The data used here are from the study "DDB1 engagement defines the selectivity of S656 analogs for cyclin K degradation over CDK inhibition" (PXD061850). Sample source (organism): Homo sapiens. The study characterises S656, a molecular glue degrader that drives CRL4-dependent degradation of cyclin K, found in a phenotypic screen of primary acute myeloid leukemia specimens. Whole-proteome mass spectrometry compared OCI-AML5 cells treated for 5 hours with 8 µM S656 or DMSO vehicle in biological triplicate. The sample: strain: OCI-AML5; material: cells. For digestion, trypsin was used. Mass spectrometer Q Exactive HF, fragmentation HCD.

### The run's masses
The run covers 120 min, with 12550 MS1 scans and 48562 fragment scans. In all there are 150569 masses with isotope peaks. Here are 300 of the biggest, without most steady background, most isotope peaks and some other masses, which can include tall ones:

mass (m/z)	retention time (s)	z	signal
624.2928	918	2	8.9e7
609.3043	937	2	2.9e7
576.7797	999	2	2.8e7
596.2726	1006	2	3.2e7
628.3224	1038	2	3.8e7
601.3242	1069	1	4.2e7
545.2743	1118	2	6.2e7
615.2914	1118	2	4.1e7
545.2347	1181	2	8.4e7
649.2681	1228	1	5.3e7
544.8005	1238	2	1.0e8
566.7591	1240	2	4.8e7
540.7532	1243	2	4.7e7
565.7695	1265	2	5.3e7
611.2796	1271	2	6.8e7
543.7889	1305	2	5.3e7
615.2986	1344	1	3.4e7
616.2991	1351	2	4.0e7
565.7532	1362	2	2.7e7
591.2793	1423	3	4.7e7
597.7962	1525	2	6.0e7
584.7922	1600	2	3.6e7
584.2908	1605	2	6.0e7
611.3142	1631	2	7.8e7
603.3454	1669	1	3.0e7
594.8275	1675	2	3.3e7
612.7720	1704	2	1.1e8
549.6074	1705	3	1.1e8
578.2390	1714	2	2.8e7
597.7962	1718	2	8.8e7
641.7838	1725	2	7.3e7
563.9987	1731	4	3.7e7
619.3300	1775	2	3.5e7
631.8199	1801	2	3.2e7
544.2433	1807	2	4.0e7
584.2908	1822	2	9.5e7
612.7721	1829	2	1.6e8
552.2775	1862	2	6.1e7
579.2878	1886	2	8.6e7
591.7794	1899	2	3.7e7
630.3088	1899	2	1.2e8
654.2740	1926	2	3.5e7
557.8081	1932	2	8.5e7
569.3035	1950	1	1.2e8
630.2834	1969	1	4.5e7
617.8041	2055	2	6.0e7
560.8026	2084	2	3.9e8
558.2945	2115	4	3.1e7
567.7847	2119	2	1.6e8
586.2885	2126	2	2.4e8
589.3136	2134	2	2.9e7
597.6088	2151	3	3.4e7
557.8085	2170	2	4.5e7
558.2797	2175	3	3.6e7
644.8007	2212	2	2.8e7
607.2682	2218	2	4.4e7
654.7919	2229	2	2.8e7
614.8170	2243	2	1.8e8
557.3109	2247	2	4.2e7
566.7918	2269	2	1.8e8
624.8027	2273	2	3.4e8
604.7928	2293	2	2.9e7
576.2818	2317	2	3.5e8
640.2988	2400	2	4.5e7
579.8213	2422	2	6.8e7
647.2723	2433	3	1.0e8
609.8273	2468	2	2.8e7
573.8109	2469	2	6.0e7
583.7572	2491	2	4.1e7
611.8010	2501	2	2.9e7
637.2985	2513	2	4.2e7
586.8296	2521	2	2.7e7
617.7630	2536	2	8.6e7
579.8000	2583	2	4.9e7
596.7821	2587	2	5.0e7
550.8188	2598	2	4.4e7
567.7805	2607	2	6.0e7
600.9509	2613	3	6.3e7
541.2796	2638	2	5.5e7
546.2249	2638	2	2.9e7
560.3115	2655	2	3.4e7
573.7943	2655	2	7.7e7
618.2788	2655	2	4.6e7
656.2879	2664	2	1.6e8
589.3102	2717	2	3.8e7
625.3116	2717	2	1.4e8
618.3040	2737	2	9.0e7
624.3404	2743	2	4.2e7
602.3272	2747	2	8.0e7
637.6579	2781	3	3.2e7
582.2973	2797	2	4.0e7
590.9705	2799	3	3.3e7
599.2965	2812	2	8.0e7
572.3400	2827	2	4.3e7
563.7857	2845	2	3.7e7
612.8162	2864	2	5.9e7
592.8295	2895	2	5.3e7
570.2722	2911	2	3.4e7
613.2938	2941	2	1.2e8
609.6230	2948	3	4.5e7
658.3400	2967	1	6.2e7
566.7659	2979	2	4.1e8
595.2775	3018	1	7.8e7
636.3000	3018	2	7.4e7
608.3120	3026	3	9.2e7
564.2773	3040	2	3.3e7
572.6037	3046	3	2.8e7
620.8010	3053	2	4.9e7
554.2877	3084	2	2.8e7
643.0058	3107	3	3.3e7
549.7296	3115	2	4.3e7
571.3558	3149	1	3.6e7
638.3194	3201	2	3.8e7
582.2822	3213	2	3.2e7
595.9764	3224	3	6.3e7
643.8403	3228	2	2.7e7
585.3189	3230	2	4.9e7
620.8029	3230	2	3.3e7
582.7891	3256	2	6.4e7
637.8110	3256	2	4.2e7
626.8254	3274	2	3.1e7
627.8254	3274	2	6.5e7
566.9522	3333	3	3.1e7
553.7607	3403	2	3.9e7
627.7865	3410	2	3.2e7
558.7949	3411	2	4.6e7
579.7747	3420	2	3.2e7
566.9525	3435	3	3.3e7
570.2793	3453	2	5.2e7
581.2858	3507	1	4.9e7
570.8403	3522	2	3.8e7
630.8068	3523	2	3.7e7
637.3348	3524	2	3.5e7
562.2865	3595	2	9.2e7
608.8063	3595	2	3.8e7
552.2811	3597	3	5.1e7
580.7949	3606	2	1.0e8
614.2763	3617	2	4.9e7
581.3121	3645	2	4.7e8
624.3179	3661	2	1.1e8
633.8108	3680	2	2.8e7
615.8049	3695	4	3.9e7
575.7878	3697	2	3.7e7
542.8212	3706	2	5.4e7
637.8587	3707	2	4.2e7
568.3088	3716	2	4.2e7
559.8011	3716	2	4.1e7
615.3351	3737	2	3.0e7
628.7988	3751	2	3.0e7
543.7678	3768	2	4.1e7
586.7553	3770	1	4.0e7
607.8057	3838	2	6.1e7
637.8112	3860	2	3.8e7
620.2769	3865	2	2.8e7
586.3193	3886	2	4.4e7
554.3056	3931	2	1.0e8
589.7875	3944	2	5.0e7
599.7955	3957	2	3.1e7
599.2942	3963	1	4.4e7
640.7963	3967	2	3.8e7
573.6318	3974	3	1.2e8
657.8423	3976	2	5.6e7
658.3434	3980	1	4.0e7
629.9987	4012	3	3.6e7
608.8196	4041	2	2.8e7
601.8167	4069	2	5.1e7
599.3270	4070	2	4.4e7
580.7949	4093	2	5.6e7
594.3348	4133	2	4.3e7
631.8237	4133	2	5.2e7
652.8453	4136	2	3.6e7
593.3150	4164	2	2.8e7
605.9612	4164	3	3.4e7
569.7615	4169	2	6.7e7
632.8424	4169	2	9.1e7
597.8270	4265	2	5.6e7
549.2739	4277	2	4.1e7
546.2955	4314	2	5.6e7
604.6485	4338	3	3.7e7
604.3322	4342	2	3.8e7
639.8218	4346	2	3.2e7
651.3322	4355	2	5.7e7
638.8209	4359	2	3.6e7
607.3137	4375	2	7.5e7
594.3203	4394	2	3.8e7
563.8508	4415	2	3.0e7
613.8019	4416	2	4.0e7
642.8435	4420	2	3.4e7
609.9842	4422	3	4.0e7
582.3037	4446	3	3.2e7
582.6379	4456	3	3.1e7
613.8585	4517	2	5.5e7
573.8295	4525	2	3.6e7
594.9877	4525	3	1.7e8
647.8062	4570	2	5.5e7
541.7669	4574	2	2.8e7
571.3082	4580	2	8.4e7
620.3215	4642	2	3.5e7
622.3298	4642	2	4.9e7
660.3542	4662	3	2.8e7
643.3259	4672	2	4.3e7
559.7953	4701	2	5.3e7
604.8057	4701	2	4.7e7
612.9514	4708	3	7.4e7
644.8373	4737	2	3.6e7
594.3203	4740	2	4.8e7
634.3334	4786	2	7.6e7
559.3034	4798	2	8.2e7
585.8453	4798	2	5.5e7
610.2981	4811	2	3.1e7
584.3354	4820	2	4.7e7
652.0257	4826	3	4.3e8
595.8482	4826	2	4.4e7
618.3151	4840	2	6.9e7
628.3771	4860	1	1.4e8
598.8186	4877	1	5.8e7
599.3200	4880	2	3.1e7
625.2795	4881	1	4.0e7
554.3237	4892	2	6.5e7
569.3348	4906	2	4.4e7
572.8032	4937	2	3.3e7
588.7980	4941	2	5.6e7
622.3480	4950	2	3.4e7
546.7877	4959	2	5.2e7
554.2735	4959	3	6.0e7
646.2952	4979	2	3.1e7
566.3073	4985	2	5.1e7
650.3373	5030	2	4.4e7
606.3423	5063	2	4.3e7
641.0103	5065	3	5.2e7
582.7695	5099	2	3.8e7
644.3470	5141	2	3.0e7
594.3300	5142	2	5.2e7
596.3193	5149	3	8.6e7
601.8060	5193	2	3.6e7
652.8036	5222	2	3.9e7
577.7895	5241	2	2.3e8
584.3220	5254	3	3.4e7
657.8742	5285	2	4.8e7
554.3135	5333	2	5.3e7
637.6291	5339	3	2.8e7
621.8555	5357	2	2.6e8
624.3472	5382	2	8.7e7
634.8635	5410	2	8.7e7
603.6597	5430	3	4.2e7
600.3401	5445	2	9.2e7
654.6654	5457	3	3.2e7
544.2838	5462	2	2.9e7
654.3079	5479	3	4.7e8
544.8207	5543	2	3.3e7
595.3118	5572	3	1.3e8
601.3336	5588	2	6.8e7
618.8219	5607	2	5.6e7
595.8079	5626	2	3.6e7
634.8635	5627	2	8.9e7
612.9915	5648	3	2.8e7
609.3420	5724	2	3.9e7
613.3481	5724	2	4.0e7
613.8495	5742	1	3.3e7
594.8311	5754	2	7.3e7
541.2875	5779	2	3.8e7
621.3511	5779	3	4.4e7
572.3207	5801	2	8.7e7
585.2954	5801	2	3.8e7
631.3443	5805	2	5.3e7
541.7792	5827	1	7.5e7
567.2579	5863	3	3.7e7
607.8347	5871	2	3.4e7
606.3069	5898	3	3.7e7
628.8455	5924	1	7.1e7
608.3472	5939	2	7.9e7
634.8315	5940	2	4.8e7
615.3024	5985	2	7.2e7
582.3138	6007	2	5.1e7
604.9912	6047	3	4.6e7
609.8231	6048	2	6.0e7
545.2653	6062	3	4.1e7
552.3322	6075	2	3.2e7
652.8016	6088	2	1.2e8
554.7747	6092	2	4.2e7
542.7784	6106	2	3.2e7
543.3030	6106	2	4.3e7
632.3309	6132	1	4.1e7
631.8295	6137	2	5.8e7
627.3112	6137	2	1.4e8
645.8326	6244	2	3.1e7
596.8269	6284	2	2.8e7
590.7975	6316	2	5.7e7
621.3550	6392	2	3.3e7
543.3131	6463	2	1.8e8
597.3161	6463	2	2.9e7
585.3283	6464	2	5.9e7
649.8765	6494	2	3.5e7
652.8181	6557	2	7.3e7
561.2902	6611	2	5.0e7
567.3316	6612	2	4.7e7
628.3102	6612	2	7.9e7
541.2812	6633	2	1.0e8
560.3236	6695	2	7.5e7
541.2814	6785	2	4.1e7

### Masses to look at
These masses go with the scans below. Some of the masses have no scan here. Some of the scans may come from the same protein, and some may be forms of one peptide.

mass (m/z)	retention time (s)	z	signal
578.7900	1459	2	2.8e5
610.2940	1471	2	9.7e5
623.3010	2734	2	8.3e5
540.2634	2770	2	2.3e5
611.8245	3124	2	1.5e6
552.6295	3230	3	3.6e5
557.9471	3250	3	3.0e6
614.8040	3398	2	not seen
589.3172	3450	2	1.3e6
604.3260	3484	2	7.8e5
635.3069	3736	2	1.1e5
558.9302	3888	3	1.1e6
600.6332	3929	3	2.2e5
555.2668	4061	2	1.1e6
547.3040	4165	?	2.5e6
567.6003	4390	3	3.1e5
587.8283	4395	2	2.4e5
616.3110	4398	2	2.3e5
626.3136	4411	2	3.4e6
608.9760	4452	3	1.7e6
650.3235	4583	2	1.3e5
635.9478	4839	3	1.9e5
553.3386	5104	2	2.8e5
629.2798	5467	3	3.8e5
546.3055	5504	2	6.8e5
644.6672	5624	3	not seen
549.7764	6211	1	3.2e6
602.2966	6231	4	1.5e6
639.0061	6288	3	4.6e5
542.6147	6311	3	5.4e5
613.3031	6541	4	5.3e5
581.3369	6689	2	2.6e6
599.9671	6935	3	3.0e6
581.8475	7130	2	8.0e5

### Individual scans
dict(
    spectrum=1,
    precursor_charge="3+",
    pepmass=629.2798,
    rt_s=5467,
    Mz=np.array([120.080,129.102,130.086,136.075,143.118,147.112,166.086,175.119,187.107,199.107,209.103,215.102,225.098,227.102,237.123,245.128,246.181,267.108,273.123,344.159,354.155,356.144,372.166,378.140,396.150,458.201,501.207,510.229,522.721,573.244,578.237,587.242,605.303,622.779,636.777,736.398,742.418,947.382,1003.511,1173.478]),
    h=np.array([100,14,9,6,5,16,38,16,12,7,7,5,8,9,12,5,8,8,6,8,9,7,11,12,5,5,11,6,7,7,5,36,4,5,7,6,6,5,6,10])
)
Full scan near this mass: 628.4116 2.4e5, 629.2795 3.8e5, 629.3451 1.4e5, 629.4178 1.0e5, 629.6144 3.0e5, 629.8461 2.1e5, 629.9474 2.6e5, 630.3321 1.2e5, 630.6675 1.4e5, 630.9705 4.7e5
Proposed sequence: none found

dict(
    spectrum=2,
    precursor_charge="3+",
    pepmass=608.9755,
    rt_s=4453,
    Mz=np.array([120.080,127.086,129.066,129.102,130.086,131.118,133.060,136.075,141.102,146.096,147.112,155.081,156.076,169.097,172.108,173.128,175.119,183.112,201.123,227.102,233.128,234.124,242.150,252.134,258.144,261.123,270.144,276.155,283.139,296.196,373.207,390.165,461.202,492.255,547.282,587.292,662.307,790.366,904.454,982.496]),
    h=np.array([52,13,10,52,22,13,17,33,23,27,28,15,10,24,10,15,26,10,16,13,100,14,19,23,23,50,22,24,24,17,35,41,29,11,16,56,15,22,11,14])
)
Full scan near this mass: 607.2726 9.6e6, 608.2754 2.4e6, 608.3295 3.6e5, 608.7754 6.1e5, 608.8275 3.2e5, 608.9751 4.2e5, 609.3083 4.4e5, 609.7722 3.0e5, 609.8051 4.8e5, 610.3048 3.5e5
Proposed sequence: [+26.0157]-SFEAPATINSASLHPEK
Match confidence: low
From: Serine-threonine kinase receptor-associated protein (STRAP, Q9Y3F4), if the peptide is right
What each peak is: {"y1+": 147.11, "y2+": 276.16, "y3+": 373.21, "y9+": 982.50, "b2+": 261.12, "b3+": 390.17, "b4+": 461.20, "y1-H2O+": 129.10, "y1-NH3+": 130.09, "y2-H2O+": 258.14, "y4-H2O+": 492.26, "a2+": 233.13, "int AP-CO": 141.10, "int AP": 169.10, "int SL-CO": 173.13, "int SL-H2O": 183.11, "int SL": 201.12, "int PE": 227.10, "int PAT-H2O": 252.13, "int PAT": 270.14, "imm(F)": 120.08}

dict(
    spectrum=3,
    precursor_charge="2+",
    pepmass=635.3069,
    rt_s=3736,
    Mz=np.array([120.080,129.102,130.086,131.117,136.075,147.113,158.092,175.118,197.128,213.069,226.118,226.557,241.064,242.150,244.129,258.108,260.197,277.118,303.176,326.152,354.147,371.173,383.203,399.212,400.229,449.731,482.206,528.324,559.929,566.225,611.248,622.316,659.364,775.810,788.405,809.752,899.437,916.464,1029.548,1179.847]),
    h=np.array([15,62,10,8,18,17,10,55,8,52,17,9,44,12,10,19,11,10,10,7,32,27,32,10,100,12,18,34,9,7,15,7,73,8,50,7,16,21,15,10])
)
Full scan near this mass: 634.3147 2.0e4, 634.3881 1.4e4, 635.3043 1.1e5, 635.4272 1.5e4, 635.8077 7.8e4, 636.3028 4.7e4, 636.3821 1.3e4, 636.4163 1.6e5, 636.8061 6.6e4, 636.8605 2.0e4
Proposed sequence: C[+39.9949]PLQEMKPQR
Match confidence: medium
From: ATP-dependent RNA helicase DDX55 (DDX55, Q8NHQ9), if the peptide is right
What each peak is: {"y1+": 175.12, "y2+": 303.18, "y3+": 400.23, "y4+": 528.32, "y5+": 659.36, "y6+": 788.41, "y7+": 916.46, "y8+": 1029.55, "b2+": 241.06, "b3+": 354.15, "b4+": 482.21, "b5+": 611.25, "y1-NH3+": 158.09, "y3-NH3+": 383.20, "y7-NH3+": 899.44, "y7-H2O++": 449.73, "a2+": 213.07, "a3+": 326.15, "int PQ": 226.12, "int LQ": 242.15, "int QE": 258.11}

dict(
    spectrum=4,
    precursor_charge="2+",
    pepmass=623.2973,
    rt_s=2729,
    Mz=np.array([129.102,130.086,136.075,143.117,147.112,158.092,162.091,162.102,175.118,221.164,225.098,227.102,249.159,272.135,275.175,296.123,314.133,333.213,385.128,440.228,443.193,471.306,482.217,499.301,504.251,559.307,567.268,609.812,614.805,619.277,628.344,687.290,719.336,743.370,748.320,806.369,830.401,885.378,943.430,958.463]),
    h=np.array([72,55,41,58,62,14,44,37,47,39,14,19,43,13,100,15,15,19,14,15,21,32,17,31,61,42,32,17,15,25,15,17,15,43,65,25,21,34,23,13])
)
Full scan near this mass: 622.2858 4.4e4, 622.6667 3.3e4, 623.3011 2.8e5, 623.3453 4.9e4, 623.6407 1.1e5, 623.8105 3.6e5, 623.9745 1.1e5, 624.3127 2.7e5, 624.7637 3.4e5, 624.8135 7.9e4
Proposed sequence: [+26.0157]-YLHSC[+57.0215]PESVK
Match confidence: medium
From: 5'-nucleotidase domain-containing protein 1 (NT5DC1, Q5TFE4), if the peptide is right
What each peak is: {"y1+": 147.11, "y3+": 333.21, "y5+": 559.31, "y6+": 719.34, "y7+": 806.37, "y8+": 943.43, "b3+": 440.23, "b5+": 687.29, "y1-H2O+": 129.10, "y1-NH3+": 130.09, "a1+": 162.09, "a2+": 275.18, "int PES-H2O": 296.12, "int PES": 314.13, "int HSC[+57.0215]": 385.13, "imm(Y)": 136.08}

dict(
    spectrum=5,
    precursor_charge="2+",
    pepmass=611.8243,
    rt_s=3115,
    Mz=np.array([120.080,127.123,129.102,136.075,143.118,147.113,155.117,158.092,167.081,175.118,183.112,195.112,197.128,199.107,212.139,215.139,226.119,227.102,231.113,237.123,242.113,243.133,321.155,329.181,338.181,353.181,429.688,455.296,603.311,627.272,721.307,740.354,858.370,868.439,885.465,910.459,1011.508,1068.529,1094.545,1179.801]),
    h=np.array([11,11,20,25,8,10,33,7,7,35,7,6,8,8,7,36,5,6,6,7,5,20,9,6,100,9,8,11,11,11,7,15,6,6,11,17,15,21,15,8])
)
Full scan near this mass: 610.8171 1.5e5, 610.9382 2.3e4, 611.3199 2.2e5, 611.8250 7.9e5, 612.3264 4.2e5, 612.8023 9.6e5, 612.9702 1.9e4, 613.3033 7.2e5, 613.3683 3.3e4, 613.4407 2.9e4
Proposed sequence: [+26.0157]-KGTGLLSSDYR
Match confidence: fairly high
From: Zinc finger CCCH-type antiviral protein 1 (ZC3HAV1, Q7Z2W4)
What each peak is: {"y1+": 175.12, "y2+": 338.18, "y5+": 627.27, "y6+": 740.35, "y8+": 910.46, "y9+": 1011.51, "y10+": 1068.53, "b1+": 155.12, "b2+": 212.14, "b9+": 885.47, "y1-NH3+": 158.09, "y2-NH3+": 321.16, "b2-NH3+": 195.11, "b4-NH3+": 353.18, "b9-NH3+": 868.44, "a1+": 127.12, "p-NH3++": 603.31, "int GTGL": 329.18, "imm(Y)": 136.08}

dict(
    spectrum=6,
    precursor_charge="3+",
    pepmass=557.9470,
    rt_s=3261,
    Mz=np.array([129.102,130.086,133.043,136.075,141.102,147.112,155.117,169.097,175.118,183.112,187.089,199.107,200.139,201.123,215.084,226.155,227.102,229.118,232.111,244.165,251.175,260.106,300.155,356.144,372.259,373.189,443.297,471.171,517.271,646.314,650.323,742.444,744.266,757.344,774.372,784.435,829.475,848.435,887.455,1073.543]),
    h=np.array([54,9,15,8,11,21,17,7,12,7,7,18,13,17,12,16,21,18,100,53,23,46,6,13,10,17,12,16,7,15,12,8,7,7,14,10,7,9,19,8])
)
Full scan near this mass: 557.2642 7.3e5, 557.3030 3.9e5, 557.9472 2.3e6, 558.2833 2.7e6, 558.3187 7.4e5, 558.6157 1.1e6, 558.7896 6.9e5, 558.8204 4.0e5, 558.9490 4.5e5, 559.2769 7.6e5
Proposed sequence: C[+57.0215]VLPEEDSGELAKPK
Match confidence: high
From: Serine-threonine kinase receptor-associated protein (STRAP, Q9Y3F4)
What each peak is: {"y1+": 147.11, "y2+": 244.17, "y3+": 372.26, "y4+": 443.30, "y7+": 742.44, "y8+": 829.48, "y10+": 1073.54, "y12++": 650.32, "b2+": 260.11, "b3+": 373.19, "y1-H2O+": 129.10, "y1-NH3+": 130.09, "y2-H2O+": 226.16, "a1+": 133.04, "a2+": 232.11, "int PE-CO": 199.11, "int AK": 200.14, "int PE": 227.10, "int GEL": 300.16, "int PEE": 356.14, "int PEED": 471.17}
Likely interfering peptide: VELQELNDR [z=2] - y1+ 175.12, b2+ 229.12, y4+ 517.27, y5+ 646.31, y6+ 774.37, y7+ 887.46

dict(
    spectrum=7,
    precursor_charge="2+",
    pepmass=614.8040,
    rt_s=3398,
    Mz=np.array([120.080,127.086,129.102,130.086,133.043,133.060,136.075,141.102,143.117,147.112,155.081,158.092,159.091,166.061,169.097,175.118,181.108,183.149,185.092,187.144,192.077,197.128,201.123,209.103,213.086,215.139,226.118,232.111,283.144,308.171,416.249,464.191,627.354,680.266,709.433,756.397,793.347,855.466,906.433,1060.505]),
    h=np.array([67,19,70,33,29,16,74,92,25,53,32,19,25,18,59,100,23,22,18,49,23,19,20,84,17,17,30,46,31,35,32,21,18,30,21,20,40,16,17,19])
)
Proposed sequence: [+26.0157]-AAGPLLTDEC[+57.0215]R
Match confidence: medium
From: ADP-ribose glycohydrolase MACROD1 (MACROD1, Q9BQ69), if the peptide is right
What each peak is: {"y1+": 175.12, "y3+": 464.19, "y5+": 680.27, "y6+": 793.35, "y7+": 906.43, "y9+": 1060.51, "b2+": 169.10, "b3+": 226.12, "y1-NH3+": 158.09, "a2+": 141.10, "imm(C(cam))": 133.04}

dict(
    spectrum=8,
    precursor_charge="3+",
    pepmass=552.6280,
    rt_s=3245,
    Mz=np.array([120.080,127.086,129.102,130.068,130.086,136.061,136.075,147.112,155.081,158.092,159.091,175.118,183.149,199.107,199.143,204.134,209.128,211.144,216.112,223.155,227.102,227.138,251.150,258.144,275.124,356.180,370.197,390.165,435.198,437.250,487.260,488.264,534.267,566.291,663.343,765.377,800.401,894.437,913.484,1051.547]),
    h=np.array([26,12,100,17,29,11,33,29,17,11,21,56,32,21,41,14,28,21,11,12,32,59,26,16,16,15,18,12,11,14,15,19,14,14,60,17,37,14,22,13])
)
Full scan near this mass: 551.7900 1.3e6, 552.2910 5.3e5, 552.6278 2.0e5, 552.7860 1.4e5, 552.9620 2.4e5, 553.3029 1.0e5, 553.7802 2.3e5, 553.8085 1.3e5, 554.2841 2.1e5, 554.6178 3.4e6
Proposed sequence: [+26.0157]-LSEIHHLHPEYVR
Match confidence: fairly high
From: Zinc finger CCCH-type antiviral protein 1 (ZC3HAV1, Q7Z2W4)
What each peak is: {"y1+": 175.12, "y3+": 437.25, "y4+": 566.29, "y5+": 663.34, "y6+": 800.40, "y7+": 913.48, "b2+": 227.14, "b3+": 356.18, "y1-NH3+": 158.09, "b2-H2O+": 209.13, "b8-H2O++": 488.26, "a2+": 199.14, "int PE-CO": 199.11, "int IH-CO": 223.16, "int PE": 227.10, "int IH": 251.15, "int HH": 275.12, "int PEY": 390.17, "imm(Y)": 136.08}

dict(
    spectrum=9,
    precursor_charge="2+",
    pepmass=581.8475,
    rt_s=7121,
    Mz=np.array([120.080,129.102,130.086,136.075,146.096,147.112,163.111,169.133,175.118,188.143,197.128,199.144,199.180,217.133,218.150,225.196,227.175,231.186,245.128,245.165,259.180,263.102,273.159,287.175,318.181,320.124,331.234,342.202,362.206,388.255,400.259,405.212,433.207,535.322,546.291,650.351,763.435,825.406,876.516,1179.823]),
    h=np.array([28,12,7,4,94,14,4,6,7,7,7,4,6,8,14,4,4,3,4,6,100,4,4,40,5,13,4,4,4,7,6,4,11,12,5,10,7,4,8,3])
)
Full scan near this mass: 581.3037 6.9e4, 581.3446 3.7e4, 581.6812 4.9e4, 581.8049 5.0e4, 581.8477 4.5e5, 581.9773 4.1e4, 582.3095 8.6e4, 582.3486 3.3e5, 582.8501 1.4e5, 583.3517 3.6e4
Proposed sequence: [+26.0157]-LFLIDFGLAK
Match confidence: fairly high
From: Casein kinase I isoform alpha-like (CSNK1A1L, Q8N752) (or a close relative)
What each peak is: {"y1+": 147.11, "y2+": 218.15, "y3+": 331.23, "y4+": 388.26, "y5+": 535.32, "y6+": 650.35, "y7+": 763.44, "y8+": 876.52, "b2+": 287.18, "b3+": 400.26, "y1-H2O+": 129.10, "y1-NH3+": 130.09, "a2+": 259.18, "int LI-CO": 199.18, "int LI": 227.18, "int DF": 263.10, "int FGL": 318.18, "int DFG": 320.12, "int LID": 342.20, "int IDFG": 433.21, "imm(F)": 120.08}

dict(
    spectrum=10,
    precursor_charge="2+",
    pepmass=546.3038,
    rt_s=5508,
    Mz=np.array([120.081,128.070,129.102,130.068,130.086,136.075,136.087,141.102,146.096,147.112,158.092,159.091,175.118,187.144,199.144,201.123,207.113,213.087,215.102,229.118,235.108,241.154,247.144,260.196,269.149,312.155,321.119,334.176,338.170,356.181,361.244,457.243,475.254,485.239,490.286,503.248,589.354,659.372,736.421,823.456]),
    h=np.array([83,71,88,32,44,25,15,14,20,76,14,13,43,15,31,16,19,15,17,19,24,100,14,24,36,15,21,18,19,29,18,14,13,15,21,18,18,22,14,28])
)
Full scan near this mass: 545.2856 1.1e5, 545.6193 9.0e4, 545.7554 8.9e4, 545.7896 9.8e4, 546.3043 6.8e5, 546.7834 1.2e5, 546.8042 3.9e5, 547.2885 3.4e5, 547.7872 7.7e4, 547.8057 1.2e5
Proposed sequence: [+26.0157]-IESFVETLK
Match confidence: fairly high
From: Translation initiation factor eIF2B subunit beta (EIF2B2, P49770)
What each peak is: {"y1+": 147.11, "y2+": 260.20, "y3+": 361.24, "y4+": 490.29, "y5+": 589.35, "y6+": 736.42, "y7+": 823.46, "b2+": 269.15, "b3+": 356.18, "b4+": 503.25, "y1-H2O+": 129.10, "y1-NH3+": 130.09, "b3-H2O+": 338.17, "b4-H2O+": 485.24, "a2+": 241.15, "a4+": 475.25, "int VE-CO": 201.12, "int SF-CO": 207.11, "int VE": 229.12, "int SF": 235.11, "int FV": 247.14, "int SFV": 334.18, "imm(F)": 120.08}

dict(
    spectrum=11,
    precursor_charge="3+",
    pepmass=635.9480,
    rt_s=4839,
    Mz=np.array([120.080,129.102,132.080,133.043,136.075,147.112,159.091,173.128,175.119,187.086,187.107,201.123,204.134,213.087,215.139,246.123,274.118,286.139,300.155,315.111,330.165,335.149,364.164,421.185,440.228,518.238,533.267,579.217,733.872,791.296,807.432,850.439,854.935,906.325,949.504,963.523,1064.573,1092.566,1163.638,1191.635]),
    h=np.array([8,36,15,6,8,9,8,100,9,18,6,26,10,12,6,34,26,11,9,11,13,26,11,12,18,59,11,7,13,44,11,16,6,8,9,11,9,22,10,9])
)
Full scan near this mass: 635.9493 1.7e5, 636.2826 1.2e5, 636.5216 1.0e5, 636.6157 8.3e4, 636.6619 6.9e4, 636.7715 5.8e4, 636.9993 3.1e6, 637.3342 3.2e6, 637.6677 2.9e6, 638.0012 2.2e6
Proposed sequence: SWLADVAEKDPDEDC[+57.0215]R
Match confidence: fairly high
From: Telomere length regulation protein TEL2 homolog (TELO2, Q9Y4R8)
What each peak is: {"y1+": 175.12, "y2+": 335.15, "y4+": 579.22, "y6+": 791.30, "y7+": 906.33, "b2+": 274.12, "b4-H2O+": 440.23, "a2+": 246.12, "int ADV": 286.14, "int LAD": 300.16, "imm(C(cam))": 133.04, "imm(W)": 159.09}

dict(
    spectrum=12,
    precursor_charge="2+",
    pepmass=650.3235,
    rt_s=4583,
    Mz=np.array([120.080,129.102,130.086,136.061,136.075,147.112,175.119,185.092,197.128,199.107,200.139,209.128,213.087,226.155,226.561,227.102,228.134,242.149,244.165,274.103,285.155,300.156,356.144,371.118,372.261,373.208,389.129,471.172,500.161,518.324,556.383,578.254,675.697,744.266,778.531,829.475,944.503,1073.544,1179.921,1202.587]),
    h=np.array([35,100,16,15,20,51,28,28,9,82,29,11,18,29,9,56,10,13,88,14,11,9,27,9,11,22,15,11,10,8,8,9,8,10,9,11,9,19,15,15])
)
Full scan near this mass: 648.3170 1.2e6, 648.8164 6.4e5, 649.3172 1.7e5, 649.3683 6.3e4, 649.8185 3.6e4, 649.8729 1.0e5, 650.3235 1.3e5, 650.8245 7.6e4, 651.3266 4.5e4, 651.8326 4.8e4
Against scan 6, this peptide measures about 372.19 Da lighter. The peaks in common include that scan's y1+, y2+, y3+, y8+ and y10+.
Proposed sequence: PEEDSGELAKPK
Match confidence: high
From: Serine-threonine kinase receptor-associated protein (STRAP, Q9Y3F4)
What each peak is: {"y1+": 147.11, "y2+": 244.17, "y3+": 372.26, "y5+": 556.38, "y8+": 829.48, "y9+": 944.50, "y10+": 1073.54, "y11+": 1202.59, "b2+": 227.10, "b3+": 356.14, "b4+": 471.17, "b7+": 744.27, "y1-H2O+": 129.10, "y1-NH3+": 130.09, "y2-H2O+": 226.16, "a2+": 199.11, "int AK": 200.14, "int SGE": 274.10, "int GEL": 300.16, "int EDSG": 389.13}

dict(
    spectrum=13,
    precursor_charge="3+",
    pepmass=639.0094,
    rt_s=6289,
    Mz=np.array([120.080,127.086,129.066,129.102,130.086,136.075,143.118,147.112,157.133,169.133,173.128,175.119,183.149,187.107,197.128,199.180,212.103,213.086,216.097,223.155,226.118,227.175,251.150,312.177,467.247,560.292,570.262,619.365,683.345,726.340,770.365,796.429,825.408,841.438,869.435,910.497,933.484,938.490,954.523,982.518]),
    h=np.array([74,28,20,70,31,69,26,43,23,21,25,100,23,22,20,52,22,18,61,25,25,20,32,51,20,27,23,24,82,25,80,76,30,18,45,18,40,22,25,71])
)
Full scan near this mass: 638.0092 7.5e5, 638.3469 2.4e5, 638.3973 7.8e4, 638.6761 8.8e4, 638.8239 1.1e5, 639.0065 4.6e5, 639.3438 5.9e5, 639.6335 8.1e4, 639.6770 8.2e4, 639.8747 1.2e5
Proposed sequence: [+26.0157]-TRDELEVIHLIEEHR
Match confidence: low
From: RNA-binding protein RO60 (RO60, P10155), if the peptide is right
What each peak is: {"y1+": 175.12, "y2+": 312.18, "y4+": 570.26, "y5+": 683.35, "y6+": 796.43, "y7+": 933.48, "y7++": 467.25, "b6+": 770.37, "b7+": 869.44, "b8+": 982.52, "b9++": 560.29, "a7+": 841.44, "a8+": 954.52, "int LI-CO": 199.18, "int IH-CO": 223.16, "int LI": 227.18, "int IH": 251.15}

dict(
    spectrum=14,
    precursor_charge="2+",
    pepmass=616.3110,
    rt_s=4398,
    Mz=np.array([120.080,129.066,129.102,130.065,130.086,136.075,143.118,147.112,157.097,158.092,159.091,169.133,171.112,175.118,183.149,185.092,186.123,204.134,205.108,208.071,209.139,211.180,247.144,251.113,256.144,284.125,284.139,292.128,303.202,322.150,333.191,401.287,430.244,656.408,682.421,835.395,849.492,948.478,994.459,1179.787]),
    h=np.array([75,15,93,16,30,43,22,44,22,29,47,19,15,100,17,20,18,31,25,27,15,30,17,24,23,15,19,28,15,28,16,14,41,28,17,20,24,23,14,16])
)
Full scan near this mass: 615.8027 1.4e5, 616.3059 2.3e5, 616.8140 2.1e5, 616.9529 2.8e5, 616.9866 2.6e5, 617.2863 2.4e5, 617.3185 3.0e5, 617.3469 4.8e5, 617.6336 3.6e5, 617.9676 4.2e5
Proposed sequence: [+26.0157]-SHAVTMFEVGK
Match confidence: medium
From: Protein FAM91A1 (FAM91A1, Q658Y4), if the peptide is right
What each peak is: {"y1+": 147.11, "y2+": 204.13, "y3+": 303.20, "b2+": 251.11, "b3+": 322.15, "y1-H2O+": 129.10, "y1-NH3+": 130.09, "y2-H2O+": 186.12, "imm(F)": 120.08}

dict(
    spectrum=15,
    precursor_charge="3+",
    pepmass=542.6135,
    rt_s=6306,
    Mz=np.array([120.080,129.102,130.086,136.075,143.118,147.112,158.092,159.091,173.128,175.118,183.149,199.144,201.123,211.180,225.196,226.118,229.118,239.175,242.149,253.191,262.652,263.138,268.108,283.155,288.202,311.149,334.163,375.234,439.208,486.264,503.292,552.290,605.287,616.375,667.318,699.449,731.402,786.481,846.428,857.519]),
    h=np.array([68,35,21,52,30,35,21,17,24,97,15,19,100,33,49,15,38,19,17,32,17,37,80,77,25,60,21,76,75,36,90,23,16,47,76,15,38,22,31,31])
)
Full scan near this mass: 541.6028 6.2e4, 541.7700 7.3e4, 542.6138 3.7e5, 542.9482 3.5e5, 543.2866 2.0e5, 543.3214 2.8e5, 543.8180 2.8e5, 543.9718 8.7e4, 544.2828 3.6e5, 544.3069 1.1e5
Proposed sequence: [+26.0157]-FHQLDIDDLQSIR
Match confidence: fairly high
From: Carbonyl reductase [NADPH] 1 (CBR1, P16152) (or a close relative)
What each peak is: {"y1+": 175.12, "y2+": 288.20, "y3+": 375.23, "y4+": 503.29, "y5+": 616.38, "y6+": 731.40, "y7+": 846.43, "b2+": 311.15, "b3+": 439.21, "b4+": 552.29, "b5+": 667.32, "b5++": 334.16, "y1-NH3+": 158.09, "y4-NH3+": 486.26, "a2+": 283.16, "int SI-CO": 173.13, "int SI": 201.12, "int LD": 229.12, "int QL": 242.15, "imm(F)": 120.08}

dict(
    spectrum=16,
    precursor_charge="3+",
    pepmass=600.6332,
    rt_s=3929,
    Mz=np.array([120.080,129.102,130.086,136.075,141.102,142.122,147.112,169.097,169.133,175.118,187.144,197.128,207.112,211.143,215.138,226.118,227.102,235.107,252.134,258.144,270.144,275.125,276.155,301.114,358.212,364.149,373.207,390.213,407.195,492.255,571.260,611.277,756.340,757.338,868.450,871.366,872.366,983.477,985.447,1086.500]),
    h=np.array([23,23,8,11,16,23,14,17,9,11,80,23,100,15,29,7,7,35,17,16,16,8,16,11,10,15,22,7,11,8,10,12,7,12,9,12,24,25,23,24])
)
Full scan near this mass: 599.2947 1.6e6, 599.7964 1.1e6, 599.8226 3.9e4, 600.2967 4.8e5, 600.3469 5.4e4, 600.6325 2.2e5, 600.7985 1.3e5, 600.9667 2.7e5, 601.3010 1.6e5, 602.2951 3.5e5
Proposed sequence: SFEAPATIN[+0.9840]SASLHPEK
Match confidence: fairly high
From: Serine-threonine kinase receptor-associated protein (STRAP, Q9Y3F4)
What each peak is: {"y1+": 147.11, "y2+": 276.16, "y3+": 373.21, "y8+": 868.45, "y9+": 983.48, "b2+": 235.11, "b3+": 364.15, "y1-H2O+": 129.10, "y1-NH3+": 130.09, "y2-H2O+": 258.14, "y4-H2O+": 492.26, "a2+": 207.11, "int PAT-H2O": 252.13, "int PAT": 270.14, "imm(F)": 120.08}

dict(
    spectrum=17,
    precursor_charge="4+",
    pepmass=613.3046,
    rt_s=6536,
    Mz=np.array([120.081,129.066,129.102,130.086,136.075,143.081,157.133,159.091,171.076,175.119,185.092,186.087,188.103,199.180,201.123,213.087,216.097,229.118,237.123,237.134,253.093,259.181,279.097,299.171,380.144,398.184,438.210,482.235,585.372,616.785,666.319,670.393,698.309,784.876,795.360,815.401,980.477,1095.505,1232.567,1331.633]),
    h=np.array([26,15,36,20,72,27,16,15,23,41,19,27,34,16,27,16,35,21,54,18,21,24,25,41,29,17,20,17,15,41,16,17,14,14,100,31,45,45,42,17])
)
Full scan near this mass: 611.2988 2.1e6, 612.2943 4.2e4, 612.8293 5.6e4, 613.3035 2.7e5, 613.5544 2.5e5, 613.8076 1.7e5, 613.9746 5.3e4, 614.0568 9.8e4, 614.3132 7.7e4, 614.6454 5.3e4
Proposed sequence: NTTYDLIANIVHDGKPSEGSYR
Match confidence: fairly high
From: Ubiquitin carboxyl-terminal hydrolase 39 (USP39, Q53GS9)
What each peak is: {"y1+": 175.12, "y4+": 482.24, "y6+": 698.31, "y7+": 795.36, "y7++": 398.18, "y9+": 980.48, "y10+": 1095.51, "y11+": 1232.57, "y11++": 616.79, "y12+": 1331.63, "y12++": 666.32, "y15++": 815.40, "b2+": 216.10, "a2+": 188.10, "int PS": 185.09, "int AN": 186.09, "int DL-CO": 201.12, "int DL": 229.12, "int VH": 237.13, "int HD": 253.09, "int YD": 279.10, "int IAN": 299.17, "int TYD": 380.14, "int HDGK": 438.21, "imm(Y)": 136.08}

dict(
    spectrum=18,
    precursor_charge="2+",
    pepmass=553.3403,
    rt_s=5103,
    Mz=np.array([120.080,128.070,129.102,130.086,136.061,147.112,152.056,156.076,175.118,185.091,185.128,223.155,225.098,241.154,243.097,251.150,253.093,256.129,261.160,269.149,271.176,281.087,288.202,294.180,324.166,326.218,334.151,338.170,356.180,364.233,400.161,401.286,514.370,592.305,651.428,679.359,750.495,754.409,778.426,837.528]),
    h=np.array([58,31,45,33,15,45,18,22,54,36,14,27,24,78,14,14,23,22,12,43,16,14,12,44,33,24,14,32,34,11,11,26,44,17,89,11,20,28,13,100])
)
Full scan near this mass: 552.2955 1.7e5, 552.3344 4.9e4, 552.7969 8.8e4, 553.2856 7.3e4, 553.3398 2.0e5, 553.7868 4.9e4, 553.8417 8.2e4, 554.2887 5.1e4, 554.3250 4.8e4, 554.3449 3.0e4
Proposed sequence: [+26.0157]-LESVHIILR
Match confidence: fairly high
From: Exportin-7 (XPO7, Q9UIA9)
What each peak is: {"y1+": 175.12, "y2+": 288.20, "y3+": 401.29, "y4+": 514.37, "y5+": 651.43, "y5++": 326.22, "y6+": 750.50, "y7+": 837.53, "b2+": 269.15, "b3+": 356.18, "b5+": 592.31, "y2-NH3+": 271.18, "b3-H2O+": 338.17, "a2+": 241.15, "int HI-CO": 223.16, "int HI": 251.15, "int SVH": 324.17, "int HII": 364.23}

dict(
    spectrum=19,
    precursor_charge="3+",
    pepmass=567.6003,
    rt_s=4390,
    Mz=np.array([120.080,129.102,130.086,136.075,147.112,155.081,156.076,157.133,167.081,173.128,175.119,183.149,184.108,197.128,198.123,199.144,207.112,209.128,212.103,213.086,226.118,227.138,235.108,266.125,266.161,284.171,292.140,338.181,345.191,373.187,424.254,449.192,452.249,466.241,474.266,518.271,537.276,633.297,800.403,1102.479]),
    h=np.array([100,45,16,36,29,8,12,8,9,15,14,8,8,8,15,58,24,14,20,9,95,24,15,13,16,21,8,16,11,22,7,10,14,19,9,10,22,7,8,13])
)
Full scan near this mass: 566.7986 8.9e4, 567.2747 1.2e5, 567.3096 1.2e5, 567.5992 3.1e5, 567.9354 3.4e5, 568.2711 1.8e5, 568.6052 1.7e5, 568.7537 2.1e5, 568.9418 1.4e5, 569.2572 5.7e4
Proposed sequence: [+26.0157]-LSPQFPNEEDSFHK
Match confidence: fairly high
From: Translation initiation factor eIF2B subunit beta (EIF2B2, P49770)
What each peak is: {"y1+": 147.11, "y2+": 284.17, "y4+": 518.27, "y5+": 633.30, "y9+": 1102.48, "b2+": 227.14, "b4+": 452.25, "y1-H2O+": 129.10, "y1-NH3+": 130.09, "y2-H2O+": 266.16, "b2-H2O+": 209.13, "a2+": 199.14, "a4+": 424.25, "int PQF": 373.19, "imm(F)": 120.08}

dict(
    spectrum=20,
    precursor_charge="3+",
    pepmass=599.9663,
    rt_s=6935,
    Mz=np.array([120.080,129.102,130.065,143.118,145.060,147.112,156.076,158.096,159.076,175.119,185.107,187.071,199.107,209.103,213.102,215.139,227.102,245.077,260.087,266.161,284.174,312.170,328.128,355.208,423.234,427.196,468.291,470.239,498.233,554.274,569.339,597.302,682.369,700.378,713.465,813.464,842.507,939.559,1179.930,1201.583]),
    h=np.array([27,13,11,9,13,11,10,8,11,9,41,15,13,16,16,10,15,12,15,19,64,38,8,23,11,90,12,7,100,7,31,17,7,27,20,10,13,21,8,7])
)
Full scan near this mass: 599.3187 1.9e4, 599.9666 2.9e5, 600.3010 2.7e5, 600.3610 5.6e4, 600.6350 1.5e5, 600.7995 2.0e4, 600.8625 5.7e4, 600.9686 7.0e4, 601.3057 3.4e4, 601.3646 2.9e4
Proposed sequence: [+26.0157]-VWDAVSGDELMTLAHK
Match confidence: fairly high
From: Serine-threonine kinase receptor-associated protein (STRAP, Q9Y3F4)
What each peak is: {"y1+": 147.11, "y2+": 284.17, "y3+": 355.21, "y4+": 468.29, "y5+": 569.34, "y6+": 700.38, "y7+": 813.46, "y11+": 1201.58, "b2+": 312.17, "b3+": 427.20, "b4+": 498.23, "b5+": 597.30, "y1-H2O+": 129.10, "y2-H2O+": 266.16, "y6-H2O+": 682.37, "a4+": 470.24, "int SG": 145.06, "int DA-CO": 159.08, "int DA": 187.07, "int AH": 209.10, "int TL": 215.14, "int DE": 245.08, "int SGD": 260.09, "int TLAH": 423.23}

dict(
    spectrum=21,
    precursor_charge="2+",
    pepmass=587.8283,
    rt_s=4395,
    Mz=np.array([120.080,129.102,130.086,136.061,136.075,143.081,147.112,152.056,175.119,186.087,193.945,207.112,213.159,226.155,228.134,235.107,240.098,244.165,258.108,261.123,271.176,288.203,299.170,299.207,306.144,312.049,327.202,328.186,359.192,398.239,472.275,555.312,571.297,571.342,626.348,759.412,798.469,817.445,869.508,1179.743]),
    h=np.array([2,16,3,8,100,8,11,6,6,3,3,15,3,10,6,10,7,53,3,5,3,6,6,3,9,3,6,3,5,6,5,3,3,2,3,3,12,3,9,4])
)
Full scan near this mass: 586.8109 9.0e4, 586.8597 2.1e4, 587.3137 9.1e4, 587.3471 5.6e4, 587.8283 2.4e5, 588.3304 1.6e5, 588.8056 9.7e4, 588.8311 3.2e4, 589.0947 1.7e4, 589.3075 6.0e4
Proposed sequence: AAYAGGLVLDPK
Match confidence: high
From: DNA polymerase alpha catalytic subunit (POLA1, P09884)
What each peak is: {"y1+": 147.11, "y2+": 244.17, "y3+": 359.19, "y4+": 472.28, "y5+": 571.34, "y8+": 798.47, "y9+": 869.51, "b2+": 143.08, "b3+": 306.14, "y1-H2O+": 129.10, "y1-NH3+": 130.09, "y2-H2O+": 226.16, "int AGG": 186.09, "int AY-CO": 207.11, "int LV": 213.16, "int GGL": 228.13, "int AY": 235.11, "int AGGL": 299.17, "int GGLV": 327.20, "int VLD": 328.19, "imm(Y)": 136.08}

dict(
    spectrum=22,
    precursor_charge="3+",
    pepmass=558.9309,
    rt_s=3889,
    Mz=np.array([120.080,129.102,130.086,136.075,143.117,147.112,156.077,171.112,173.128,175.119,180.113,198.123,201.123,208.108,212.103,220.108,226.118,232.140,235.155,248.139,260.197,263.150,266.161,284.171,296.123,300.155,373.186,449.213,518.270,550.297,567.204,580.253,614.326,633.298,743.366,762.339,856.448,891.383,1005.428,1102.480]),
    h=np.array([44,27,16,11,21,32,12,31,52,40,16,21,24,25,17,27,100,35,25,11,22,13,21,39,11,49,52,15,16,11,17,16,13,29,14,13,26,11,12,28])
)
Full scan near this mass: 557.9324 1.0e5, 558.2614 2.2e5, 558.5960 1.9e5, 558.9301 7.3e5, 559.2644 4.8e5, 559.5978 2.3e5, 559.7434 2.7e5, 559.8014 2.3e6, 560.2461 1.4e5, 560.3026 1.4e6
Against scan 19, the neutral mass is about 26.01 Da lighter. The peaks in common include scan 19's y1+, y2+, y4+, y5+ and y9+.
Proposed sequence: LSPQFPNEEDSFHK
Match confidence: high
From: Translation initiation factor eIF2B subunit beta (EIF2B2, P49770)
What each peak is: {"y1+": 147.11, "y2+": 284.17, "y4+": 518.27, "y5+": 633.30, "y6+": 762.34, "y7+": 891.38, "y8+": 1005.43, "y9+": 1102.48, "b2+": 201.12, "y1-H2O+": 129.10, "y1-NH3+": 130.09, "y2-H2O+": 266.16, "a2+": 173.13, "int PQF": 373.19, "imm(F)": 120.08}

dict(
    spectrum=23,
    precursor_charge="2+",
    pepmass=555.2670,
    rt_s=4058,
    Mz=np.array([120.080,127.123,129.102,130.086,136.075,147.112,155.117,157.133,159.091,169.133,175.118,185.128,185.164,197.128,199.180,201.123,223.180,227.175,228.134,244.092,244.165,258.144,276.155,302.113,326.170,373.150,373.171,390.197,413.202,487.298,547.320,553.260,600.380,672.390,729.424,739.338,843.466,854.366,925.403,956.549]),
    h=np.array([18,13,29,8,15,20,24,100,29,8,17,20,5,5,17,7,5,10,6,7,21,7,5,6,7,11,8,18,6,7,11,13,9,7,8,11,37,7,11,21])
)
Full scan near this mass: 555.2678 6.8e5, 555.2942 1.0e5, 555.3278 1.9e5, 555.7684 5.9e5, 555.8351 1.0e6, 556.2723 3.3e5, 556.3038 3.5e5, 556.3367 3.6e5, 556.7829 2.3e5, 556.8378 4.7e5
Proposed sequence: AIADWYNEK
Match confidence: high
From: RNA-binding protein RO60 (RO60, P10155)
What each peak is: {"y1+": 147.11, "y2+": 276.16, "y3+": 390.20, "y4+": 553.26, "y5+": 739.34, "y6+": 854.37, "y7+": 925.40, "b2+": 185.13, "y1-H2O+": 129.10, "y1-NH3+": 130.09, "y2-H2O+": 258.14, "y3-NH3+": 373.17, "a2+": 157.13, "int NE": 244.09, "int DW": 302.11, "int ADW": 373.15, "imm(Y)": 136.08, "imm(W)": 159.09}

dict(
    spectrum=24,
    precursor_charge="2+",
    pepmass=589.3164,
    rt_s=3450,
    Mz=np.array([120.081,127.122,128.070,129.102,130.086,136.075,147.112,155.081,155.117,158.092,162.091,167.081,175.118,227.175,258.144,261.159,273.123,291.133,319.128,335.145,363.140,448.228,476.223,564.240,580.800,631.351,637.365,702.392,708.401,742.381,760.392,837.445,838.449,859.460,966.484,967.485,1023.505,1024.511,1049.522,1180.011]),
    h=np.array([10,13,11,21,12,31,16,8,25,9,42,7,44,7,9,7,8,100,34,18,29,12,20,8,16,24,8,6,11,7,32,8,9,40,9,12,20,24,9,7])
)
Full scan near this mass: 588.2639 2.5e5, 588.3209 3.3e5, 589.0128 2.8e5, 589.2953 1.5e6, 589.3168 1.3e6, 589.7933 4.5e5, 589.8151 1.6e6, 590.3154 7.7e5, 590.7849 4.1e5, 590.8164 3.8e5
Proposed sequence: [+26.0157]-KGEEALFTTR
Match confidence: fairly high
From: Translocation protein SEC62 (SEC62, Q99442)
What each peak is: {"y1+": 175.12, "y5+": 637.37, "y6+": 708.40, "y7+": 837.45, "y8+": 966.48, "y9+": 1023.51, "b1+": 155.12, "y1-NH3+": 158.09, "a1+": 127.12, "p-NH3++": 580.80, "imm(F)": 120.08, "y9+ iso1": 1024.51}

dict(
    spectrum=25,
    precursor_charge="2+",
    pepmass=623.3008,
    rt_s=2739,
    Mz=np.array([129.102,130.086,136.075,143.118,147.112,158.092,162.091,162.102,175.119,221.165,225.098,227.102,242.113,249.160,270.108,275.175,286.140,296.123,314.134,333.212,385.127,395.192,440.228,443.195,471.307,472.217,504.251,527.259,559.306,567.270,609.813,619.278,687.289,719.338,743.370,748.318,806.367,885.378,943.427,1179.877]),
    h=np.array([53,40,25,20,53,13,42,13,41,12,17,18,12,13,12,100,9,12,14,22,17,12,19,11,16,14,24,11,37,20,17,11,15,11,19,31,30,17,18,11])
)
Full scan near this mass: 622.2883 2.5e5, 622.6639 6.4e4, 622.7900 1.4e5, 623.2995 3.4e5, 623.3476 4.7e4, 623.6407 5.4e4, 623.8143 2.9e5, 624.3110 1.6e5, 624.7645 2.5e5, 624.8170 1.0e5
Proposed sequence: [+26.0157]-YLHSC[+57.0215]PESVK
Match confidence: fairly high
From: 5'-nucleotidase domain-containing protein 1 (NT5DC1, Q5TFE4)
What each peak is: {"y1+": 147.11, "y3+": 333.21, "y5+": 559.31, "y6+": 719.34, "y7+": 806.37, "y8+": 943.43, "y8++": 472.22, "b3+": 440.23, "b4+": 527.26, "b5+": 687.29, "y1-H2O+": 129.10, "y1-NH3+": 130.09, "a1+": 162.09, "a2+": 275.18, "int HS": 225.10, "int PE": 227.10, "int PES-H2O": 296.12, "int PES": 314.13, "int HSC[+57.0215]": 385.13, "imm(Y)": 136.08}

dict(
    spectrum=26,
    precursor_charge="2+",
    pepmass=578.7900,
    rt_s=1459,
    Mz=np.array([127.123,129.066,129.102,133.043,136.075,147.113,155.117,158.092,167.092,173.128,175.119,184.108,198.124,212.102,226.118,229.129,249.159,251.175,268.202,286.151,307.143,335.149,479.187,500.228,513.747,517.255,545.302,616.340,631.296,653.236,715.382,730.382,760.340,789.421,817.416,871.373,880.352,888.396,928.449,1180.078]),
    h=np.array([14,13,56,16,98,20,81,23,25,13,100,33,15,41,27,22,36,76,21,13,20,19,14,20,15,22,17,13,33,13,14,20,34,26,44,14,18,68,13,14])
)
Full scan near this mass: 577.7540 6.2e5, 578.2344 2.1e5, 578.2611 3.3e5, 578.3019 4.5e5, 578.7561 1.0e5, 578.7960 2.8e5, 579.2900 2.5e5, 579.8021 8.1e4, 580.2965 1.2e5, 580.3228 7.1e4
Proposed sequence: [+26.0157]-NAQSNALQER
Match confidence: fairly high
From: Cation-independent mannose-6-phosphate receptor (IGF2R, P11717)
What each peak is: {"y1+": 175.12, "y4+": 545.30, "y5+": 616.34, "y6+": 730.38, "y7+": 817.42, "b2+": 212.10, "y1-NH3+": 158.09, "y2-H2O+": 286.15, "y8-NH3+": 928.45, "a2+": 184.11}

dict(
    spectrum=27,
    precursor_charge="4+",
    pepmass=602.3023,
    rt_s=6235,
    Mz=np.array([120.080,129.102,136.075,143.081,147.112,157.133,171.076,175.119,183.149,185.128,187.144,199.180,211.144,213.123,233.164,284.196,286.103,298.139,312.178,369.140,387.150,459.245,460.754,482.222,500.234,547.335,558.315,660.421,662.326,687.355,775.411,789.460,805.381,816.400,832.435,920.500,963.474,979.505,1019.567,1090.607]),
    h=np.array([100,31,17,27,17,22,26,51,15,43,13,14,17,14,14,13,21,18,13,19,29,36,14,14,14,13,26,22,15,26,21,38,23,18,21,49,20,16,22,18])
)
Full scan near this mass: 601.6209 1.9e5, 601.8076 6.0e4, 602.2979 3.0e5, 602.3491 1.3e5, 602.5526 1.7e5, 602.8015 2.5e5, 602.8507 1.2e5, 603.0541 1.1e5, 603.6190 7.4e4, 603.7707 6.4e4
Proposed sequence: [+26.0157]-SGDTLLLLHHGDFSAEEVFHR
Match confidence: fairly high
From: Transmembrane protein 43 (TMEM43, Q9BTV4)
What each peak is: {"y1+": 175.12, "y2+": 312.18, "y3+": 459.25, "y4+": 558.32, "y5+": 687.36, "y6+": 816.40, "b2+": 171.08, "b3+": 286.10, "b4+": 387.15, "b5+": 500.23, "b4-H2O+": 369.14, "b5-H2O+": 482.22, "a2+": 143.08, "imm(F)": 120.08}

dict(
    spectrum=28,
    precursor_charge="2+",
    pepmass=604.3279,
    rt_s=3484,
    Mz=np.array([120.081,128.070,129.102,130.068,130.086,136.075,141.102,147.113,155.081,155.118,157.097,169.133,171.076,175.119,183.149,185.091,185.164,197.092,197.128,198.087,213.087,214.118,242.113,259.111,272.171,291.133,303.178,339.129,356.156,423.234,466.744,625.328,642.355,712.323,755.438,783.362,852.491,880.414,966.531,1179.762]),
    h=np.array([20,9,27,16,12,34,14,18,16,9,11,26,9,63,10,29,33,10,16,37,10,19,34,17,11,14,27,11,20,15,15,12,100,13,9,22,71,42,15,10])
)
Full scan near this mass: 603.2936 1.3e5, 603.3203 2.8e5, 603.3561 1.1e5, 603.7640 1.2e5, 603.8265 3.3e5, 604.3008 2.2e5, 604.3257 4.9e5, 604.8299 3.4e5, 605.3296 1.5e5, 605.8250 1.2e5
Proposed sequence: [+26.0157]-TNNPLPLEQR
Match confidence: medium
From: Exportin-7 (XPO7, Q9UIA9), if the peptide is right
What each peak is: {"y1+": 175.12, "y2+": 303.18, "y5+": 642.36, "y6+": 755.44, "y7+": 852.49, "y8+": 966.53, "b1+": 128.07, "b2+": 242.11, "b3+": 356.16, "y5-NH3+": 625.33, "b3-NH3+": 339.13, "a2+": 214.12}

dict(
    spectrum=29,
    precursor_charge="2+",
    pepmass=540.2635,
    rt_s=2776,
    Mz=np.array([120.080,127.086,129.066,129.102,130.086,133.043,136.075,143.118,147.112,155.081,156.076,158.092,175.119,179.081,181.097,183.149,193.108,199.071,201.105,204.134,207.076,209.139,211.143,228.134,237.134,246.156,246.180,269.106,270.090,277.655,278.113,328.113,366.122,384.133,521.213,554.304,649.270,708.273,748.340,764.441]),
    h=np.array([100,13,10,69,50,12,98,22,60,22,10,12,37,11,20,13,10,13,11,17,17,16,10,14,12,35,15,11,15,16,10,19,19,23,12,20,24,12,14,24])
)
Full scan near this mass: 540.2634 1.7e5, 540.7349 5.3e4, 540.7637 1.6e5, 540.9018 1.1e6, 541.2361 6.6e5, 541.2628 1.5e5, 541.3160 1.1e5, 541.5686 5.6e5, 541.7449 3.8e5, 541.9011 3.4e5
Proposed sequence: [+26.0157]-QC[+57.0215]EINYVK
Match confidence: very low
From: Protein FRG1 (FRG1, Q14331), if the peptide is right
What each peak is: {"y1+": 147.11, "y2+": 246.18, "b1+": 155.08, "y1-H2O+": 129.10, "y1-NH3+": 130.09, "a1+": 127.09, "imm(C(cam))": 133.04, "imm(Y)": 136.08}

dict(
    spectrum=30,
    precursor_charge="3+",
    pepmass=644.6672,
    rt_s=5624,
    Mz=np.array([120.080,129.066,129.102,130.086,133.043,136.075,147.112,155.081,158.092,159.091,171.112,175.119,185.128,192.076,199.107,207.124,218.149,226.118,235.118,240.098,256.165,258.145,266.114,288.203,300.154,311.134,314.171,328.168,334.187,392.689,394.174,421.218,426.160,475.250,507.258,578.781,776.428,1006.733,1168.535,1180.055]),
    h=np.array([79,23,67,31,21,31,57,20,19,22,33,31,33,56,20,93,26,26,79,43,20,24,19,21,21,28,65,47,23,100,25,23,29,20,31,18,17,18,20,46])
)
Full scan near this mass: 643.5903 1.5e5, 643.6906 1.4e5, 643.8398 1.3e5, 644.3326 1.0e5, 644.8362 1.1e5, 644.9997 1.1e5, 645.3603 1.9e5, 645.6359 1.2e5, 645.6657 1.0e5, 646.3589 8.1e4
Proposed sequence: [+26.0157]-AHVSPHEMLQAVVLC[+57.0215]SK
Match confidence: fairly high
From: Ubiquitin carboxyl-terminal hydrolase 39 (USP39, Q53GS9)
What each peak is: {"y1+": 147.11, "y3+": 394.17, "y4+": 507.26, "y7+": 776.43, "b2+": 235.12, "b3+": 334.19, "b4+": 421.22, "b6++": 328.17, "b7++": 392.69, "b10++": 578.78, "y1-H2O+": 129.10, "y1-NH3+": 130.09, "a2+": 207.12, "imm(C(cam))": 133.04}

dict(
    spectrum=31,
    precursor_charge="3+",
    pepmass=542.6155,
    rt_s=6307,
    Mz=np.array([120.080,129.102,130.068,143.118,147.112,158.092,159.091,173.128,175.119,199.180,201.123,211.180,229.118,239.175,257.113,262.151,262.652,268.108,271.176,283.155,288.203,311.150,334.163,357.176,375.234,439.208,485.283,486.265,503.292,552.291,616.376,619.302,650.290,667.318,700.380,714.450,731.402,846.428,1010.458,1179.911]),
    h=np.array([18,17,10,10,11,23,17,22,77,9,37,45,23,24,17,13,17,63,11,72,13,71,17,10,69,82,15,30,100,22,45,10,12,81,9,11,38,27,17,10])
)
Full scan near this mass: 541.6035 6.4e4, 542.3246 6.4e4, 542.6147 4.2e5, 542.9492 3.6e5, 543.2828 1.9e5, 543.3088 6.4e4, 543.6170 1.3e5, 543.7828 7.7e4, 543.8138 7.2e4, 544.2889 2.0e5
The same precursor as scan 15 and at about the same time. Recurring here: scan 15's b5++, y1+, y2+, y3+, y4+, y5+, y6+ and y7+.
Proposed sequence: [+26.0157]-FHQLDIDDLQSIR
Match confidence: fairly high
From: Carbonyl reductase [NADPH] 1 (CBR1, P16152) (or a close relative)
What each peak is: {"y1+": 175.12, "y2+": 288.20, "y3+": 375.23, "y4+": 503.29, "y5+": 616.38, "y6+": 731.40, "y7+": 846.43, "b2+": 311.15, "b3+": 439.21, "b4+": 552.29, "b5+": 667.32, "b5++": 334.16, "b8+": 1010.46, "y1-NH3+": 158.09, "y2-NH3+": 271.18, "y4-H2O+": 485.28, "y4-NH3+": 486.27, "b5-NH3+": 650.29, "a2+": 283.16, "int SI-CO": 173.13, "int SI": 201.12, "int LD": 229.12, "int QLD": 357.18, "imm(F)": 120.08}

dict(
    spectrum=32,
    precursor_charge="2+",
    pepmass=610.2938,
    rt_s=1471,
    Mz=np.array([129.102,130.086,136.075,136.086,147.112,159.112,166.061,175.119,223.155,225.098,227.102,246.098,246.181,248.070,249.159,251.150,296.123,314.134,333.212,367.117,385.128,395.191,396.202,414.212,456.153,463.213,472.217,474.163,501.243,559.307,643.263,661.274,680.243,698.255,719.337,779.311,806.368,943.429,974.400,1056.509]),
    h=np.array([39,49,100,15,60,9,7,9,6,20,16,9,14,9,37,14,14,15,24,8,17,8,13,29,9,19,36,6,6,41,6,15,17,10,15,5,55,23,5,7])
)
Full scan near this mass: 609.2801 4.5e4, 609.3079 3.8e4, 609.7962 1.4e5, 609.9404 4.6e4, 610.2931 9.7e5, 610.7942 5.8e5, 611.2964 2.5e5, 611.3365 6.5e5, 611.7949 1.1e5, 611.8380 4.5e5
Against scan 25, this peptide measures about 26.01 Da lighter. Recurring here: that scan's y1+, y3+, y5+, y6+, y7+, y8+ and y8++. Shifted by that mass: that scan's b3+ to 414.21, b4+ to 501.24, b5+ to 661.27.
Proposed sequence: YLHSC[+57.0215]PESVK
Match confidence: high
From: 5'-nucleotidase domain-containing protein 1 (NT5DC1, Q5TFE4)
What each peak is: {"y1+": 147.11, "y2+": 246.18, "y3+": 333.21, "y5+": 559.31, "y6+": 719.34, "y7+": 806.37, "y8+": 943.43, "y8++": 472.22, "y9+": 1056.51, "b3+": 414.21, "b4+": 501.24, "b5+": 661.27, "b8+": 974.40, "y1-H2O+": 129.10, "y1-NH3+": 130.09, "y8-H2O++": 463.21, "b3-H2O+": 396.20, "b5-H2O+": 643.26, "a2+": 249.16, "int LH-CO": 223.16, "int HS": 225.10, "int PE": 227.10, "int SC[+57.0215]": 248.07, "int LH": 251.15, "int PES-H2O": 296.12, "int PES": 314.13, "int HSC[+57.0215]-H2O": 367.12, "int HSC[+57.0215]": 385.13, "int SC[+57.0215]PE": 474.16, "imm(Y)": 136.08}

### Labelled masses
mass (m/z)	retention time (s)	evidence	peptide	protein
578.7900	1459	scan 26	[+26.0157]-NAQSNALQER	IGF2R
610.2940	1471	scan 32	YLHSC[+57.0215]PESVK	NT5DC1
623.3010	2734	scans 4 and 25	[+26.0157]-YLHSC[+57.0215]PESVK	NT5DC1
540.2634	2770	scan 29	[+26.0157]-QC[+57.0215]EINYVK (only a guess)	FRG1, if the peptide is right
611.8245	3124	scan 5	[+26.0157]-KGTGLLSSDYR	ZC3HAV1
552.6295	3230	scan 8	[+26.0157]-LSEIHHLHPEYVR	ZC3HAV1
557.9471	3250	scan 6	C[+57.0215]VLPEEDSGELAKPK	STRAP
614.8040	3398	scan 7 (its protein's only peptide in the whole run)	[+26.0157]-AAGPLLTDEC[+57.0215]R (uncertain)	MACROD1, if the peptide is right (rests on one peptide)
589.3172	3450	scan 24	[+26.0157]-KGEEALFTTR	SEC62
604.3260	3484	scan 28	[+26.0157]-TNNPLPLEQR (uncertain)	XPO7, if the peptide is right
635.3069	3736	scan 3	C[+39.9949]PLQEMKPQR (uncertain)	DDX55, if the peptide is right
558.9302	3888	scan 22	LSPQFPNEEDSFHK	EIF2B2
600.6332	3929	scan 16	SFEAPATIN[+0.9840]SASLHPEK	STRAP
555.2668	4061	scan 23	AIADWYNEK	RO60
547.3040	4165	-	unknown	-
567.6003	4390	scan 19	[+26.0157]-LSPQFPNEEDSFHK	EIF2B2
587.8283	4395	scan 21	AAYAGGLVLDPK	POLA1
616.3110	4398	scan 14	[+26.0157]-SHAVTMFEVGK (uncertain)	FAM91A1, if the peptide is right
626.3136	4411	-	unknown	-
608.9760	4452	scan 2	[+26.0157]-SFEAPATINSASLHPEK (only a guess)	STRAP, if the peptide is right
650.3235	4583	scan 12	PEEDSGELAKPK	STRAP
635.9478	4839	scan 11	SWLADVAEKDPDEDC[+57.0215]R	TELO2
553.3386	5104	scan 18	[+26.0157]-LESVHIILR	XPO7
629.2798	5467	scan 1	unknown	-
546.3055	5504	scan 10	[+26.0157]-IESFVETLK	EIF2B2
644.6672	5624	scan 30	[+26.0157]-AHVSPHEMLQAVVLC[+57.0215]SK	USP39
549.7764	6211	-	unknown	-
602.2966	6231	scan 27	[+26.0157]-SGDTLLLLHHGDFSAEEVFHR	TMEM43
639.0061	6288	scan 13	[+26.0157]-TRDELEVIHLIEEHR (only a guess)	RO60, if the peptide is right
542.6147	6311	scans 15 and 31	[+26.0157]-FHQLDIDDLQSIR	CBR1 (or a close relative)
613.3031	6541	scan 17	NTTYDLIANIVHDGKPSEGSYR	USP39
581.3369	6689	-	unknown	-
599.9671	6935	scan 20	[+26.0157]-VWDAVSGDELMTLAHK	STRAP
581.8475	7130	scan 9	[+26.0157]-LFLIDFGLAK	CSNK1A1L (or a close relative)

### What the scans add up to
- Scans 5 and 8: 2 peptides of Zinc finger CCCH-type antiviral protein 1 (ZC3HAV1, Q7Z2W4). These scans cover residues 401-411 and 730-742 of its 902 residues.
- Scans 6, 12, 16 and 20: 4 peptides of Serine-threonine kinase receptor-associated protein (STRAP, Q9Y3F4). These scans cover residues 85-100, 219-235 and 305-319 of its 350 residues. Scan 2 may belong here too.
- Scans 10, 19 and 22: 2 peptides of Translation initiation factor eIF2B subunit beta (EIF2B2, P49770). These scans cover residues 15-23 and 274-287 of its 351 residues.
- Scans 17 and 30: 2 peptides of Ubiquitin carboxyl-terminal hydrolase 39 (USP39, Q53GS9). These scans cover residues 292-308 and 494-515 of its 565 residues.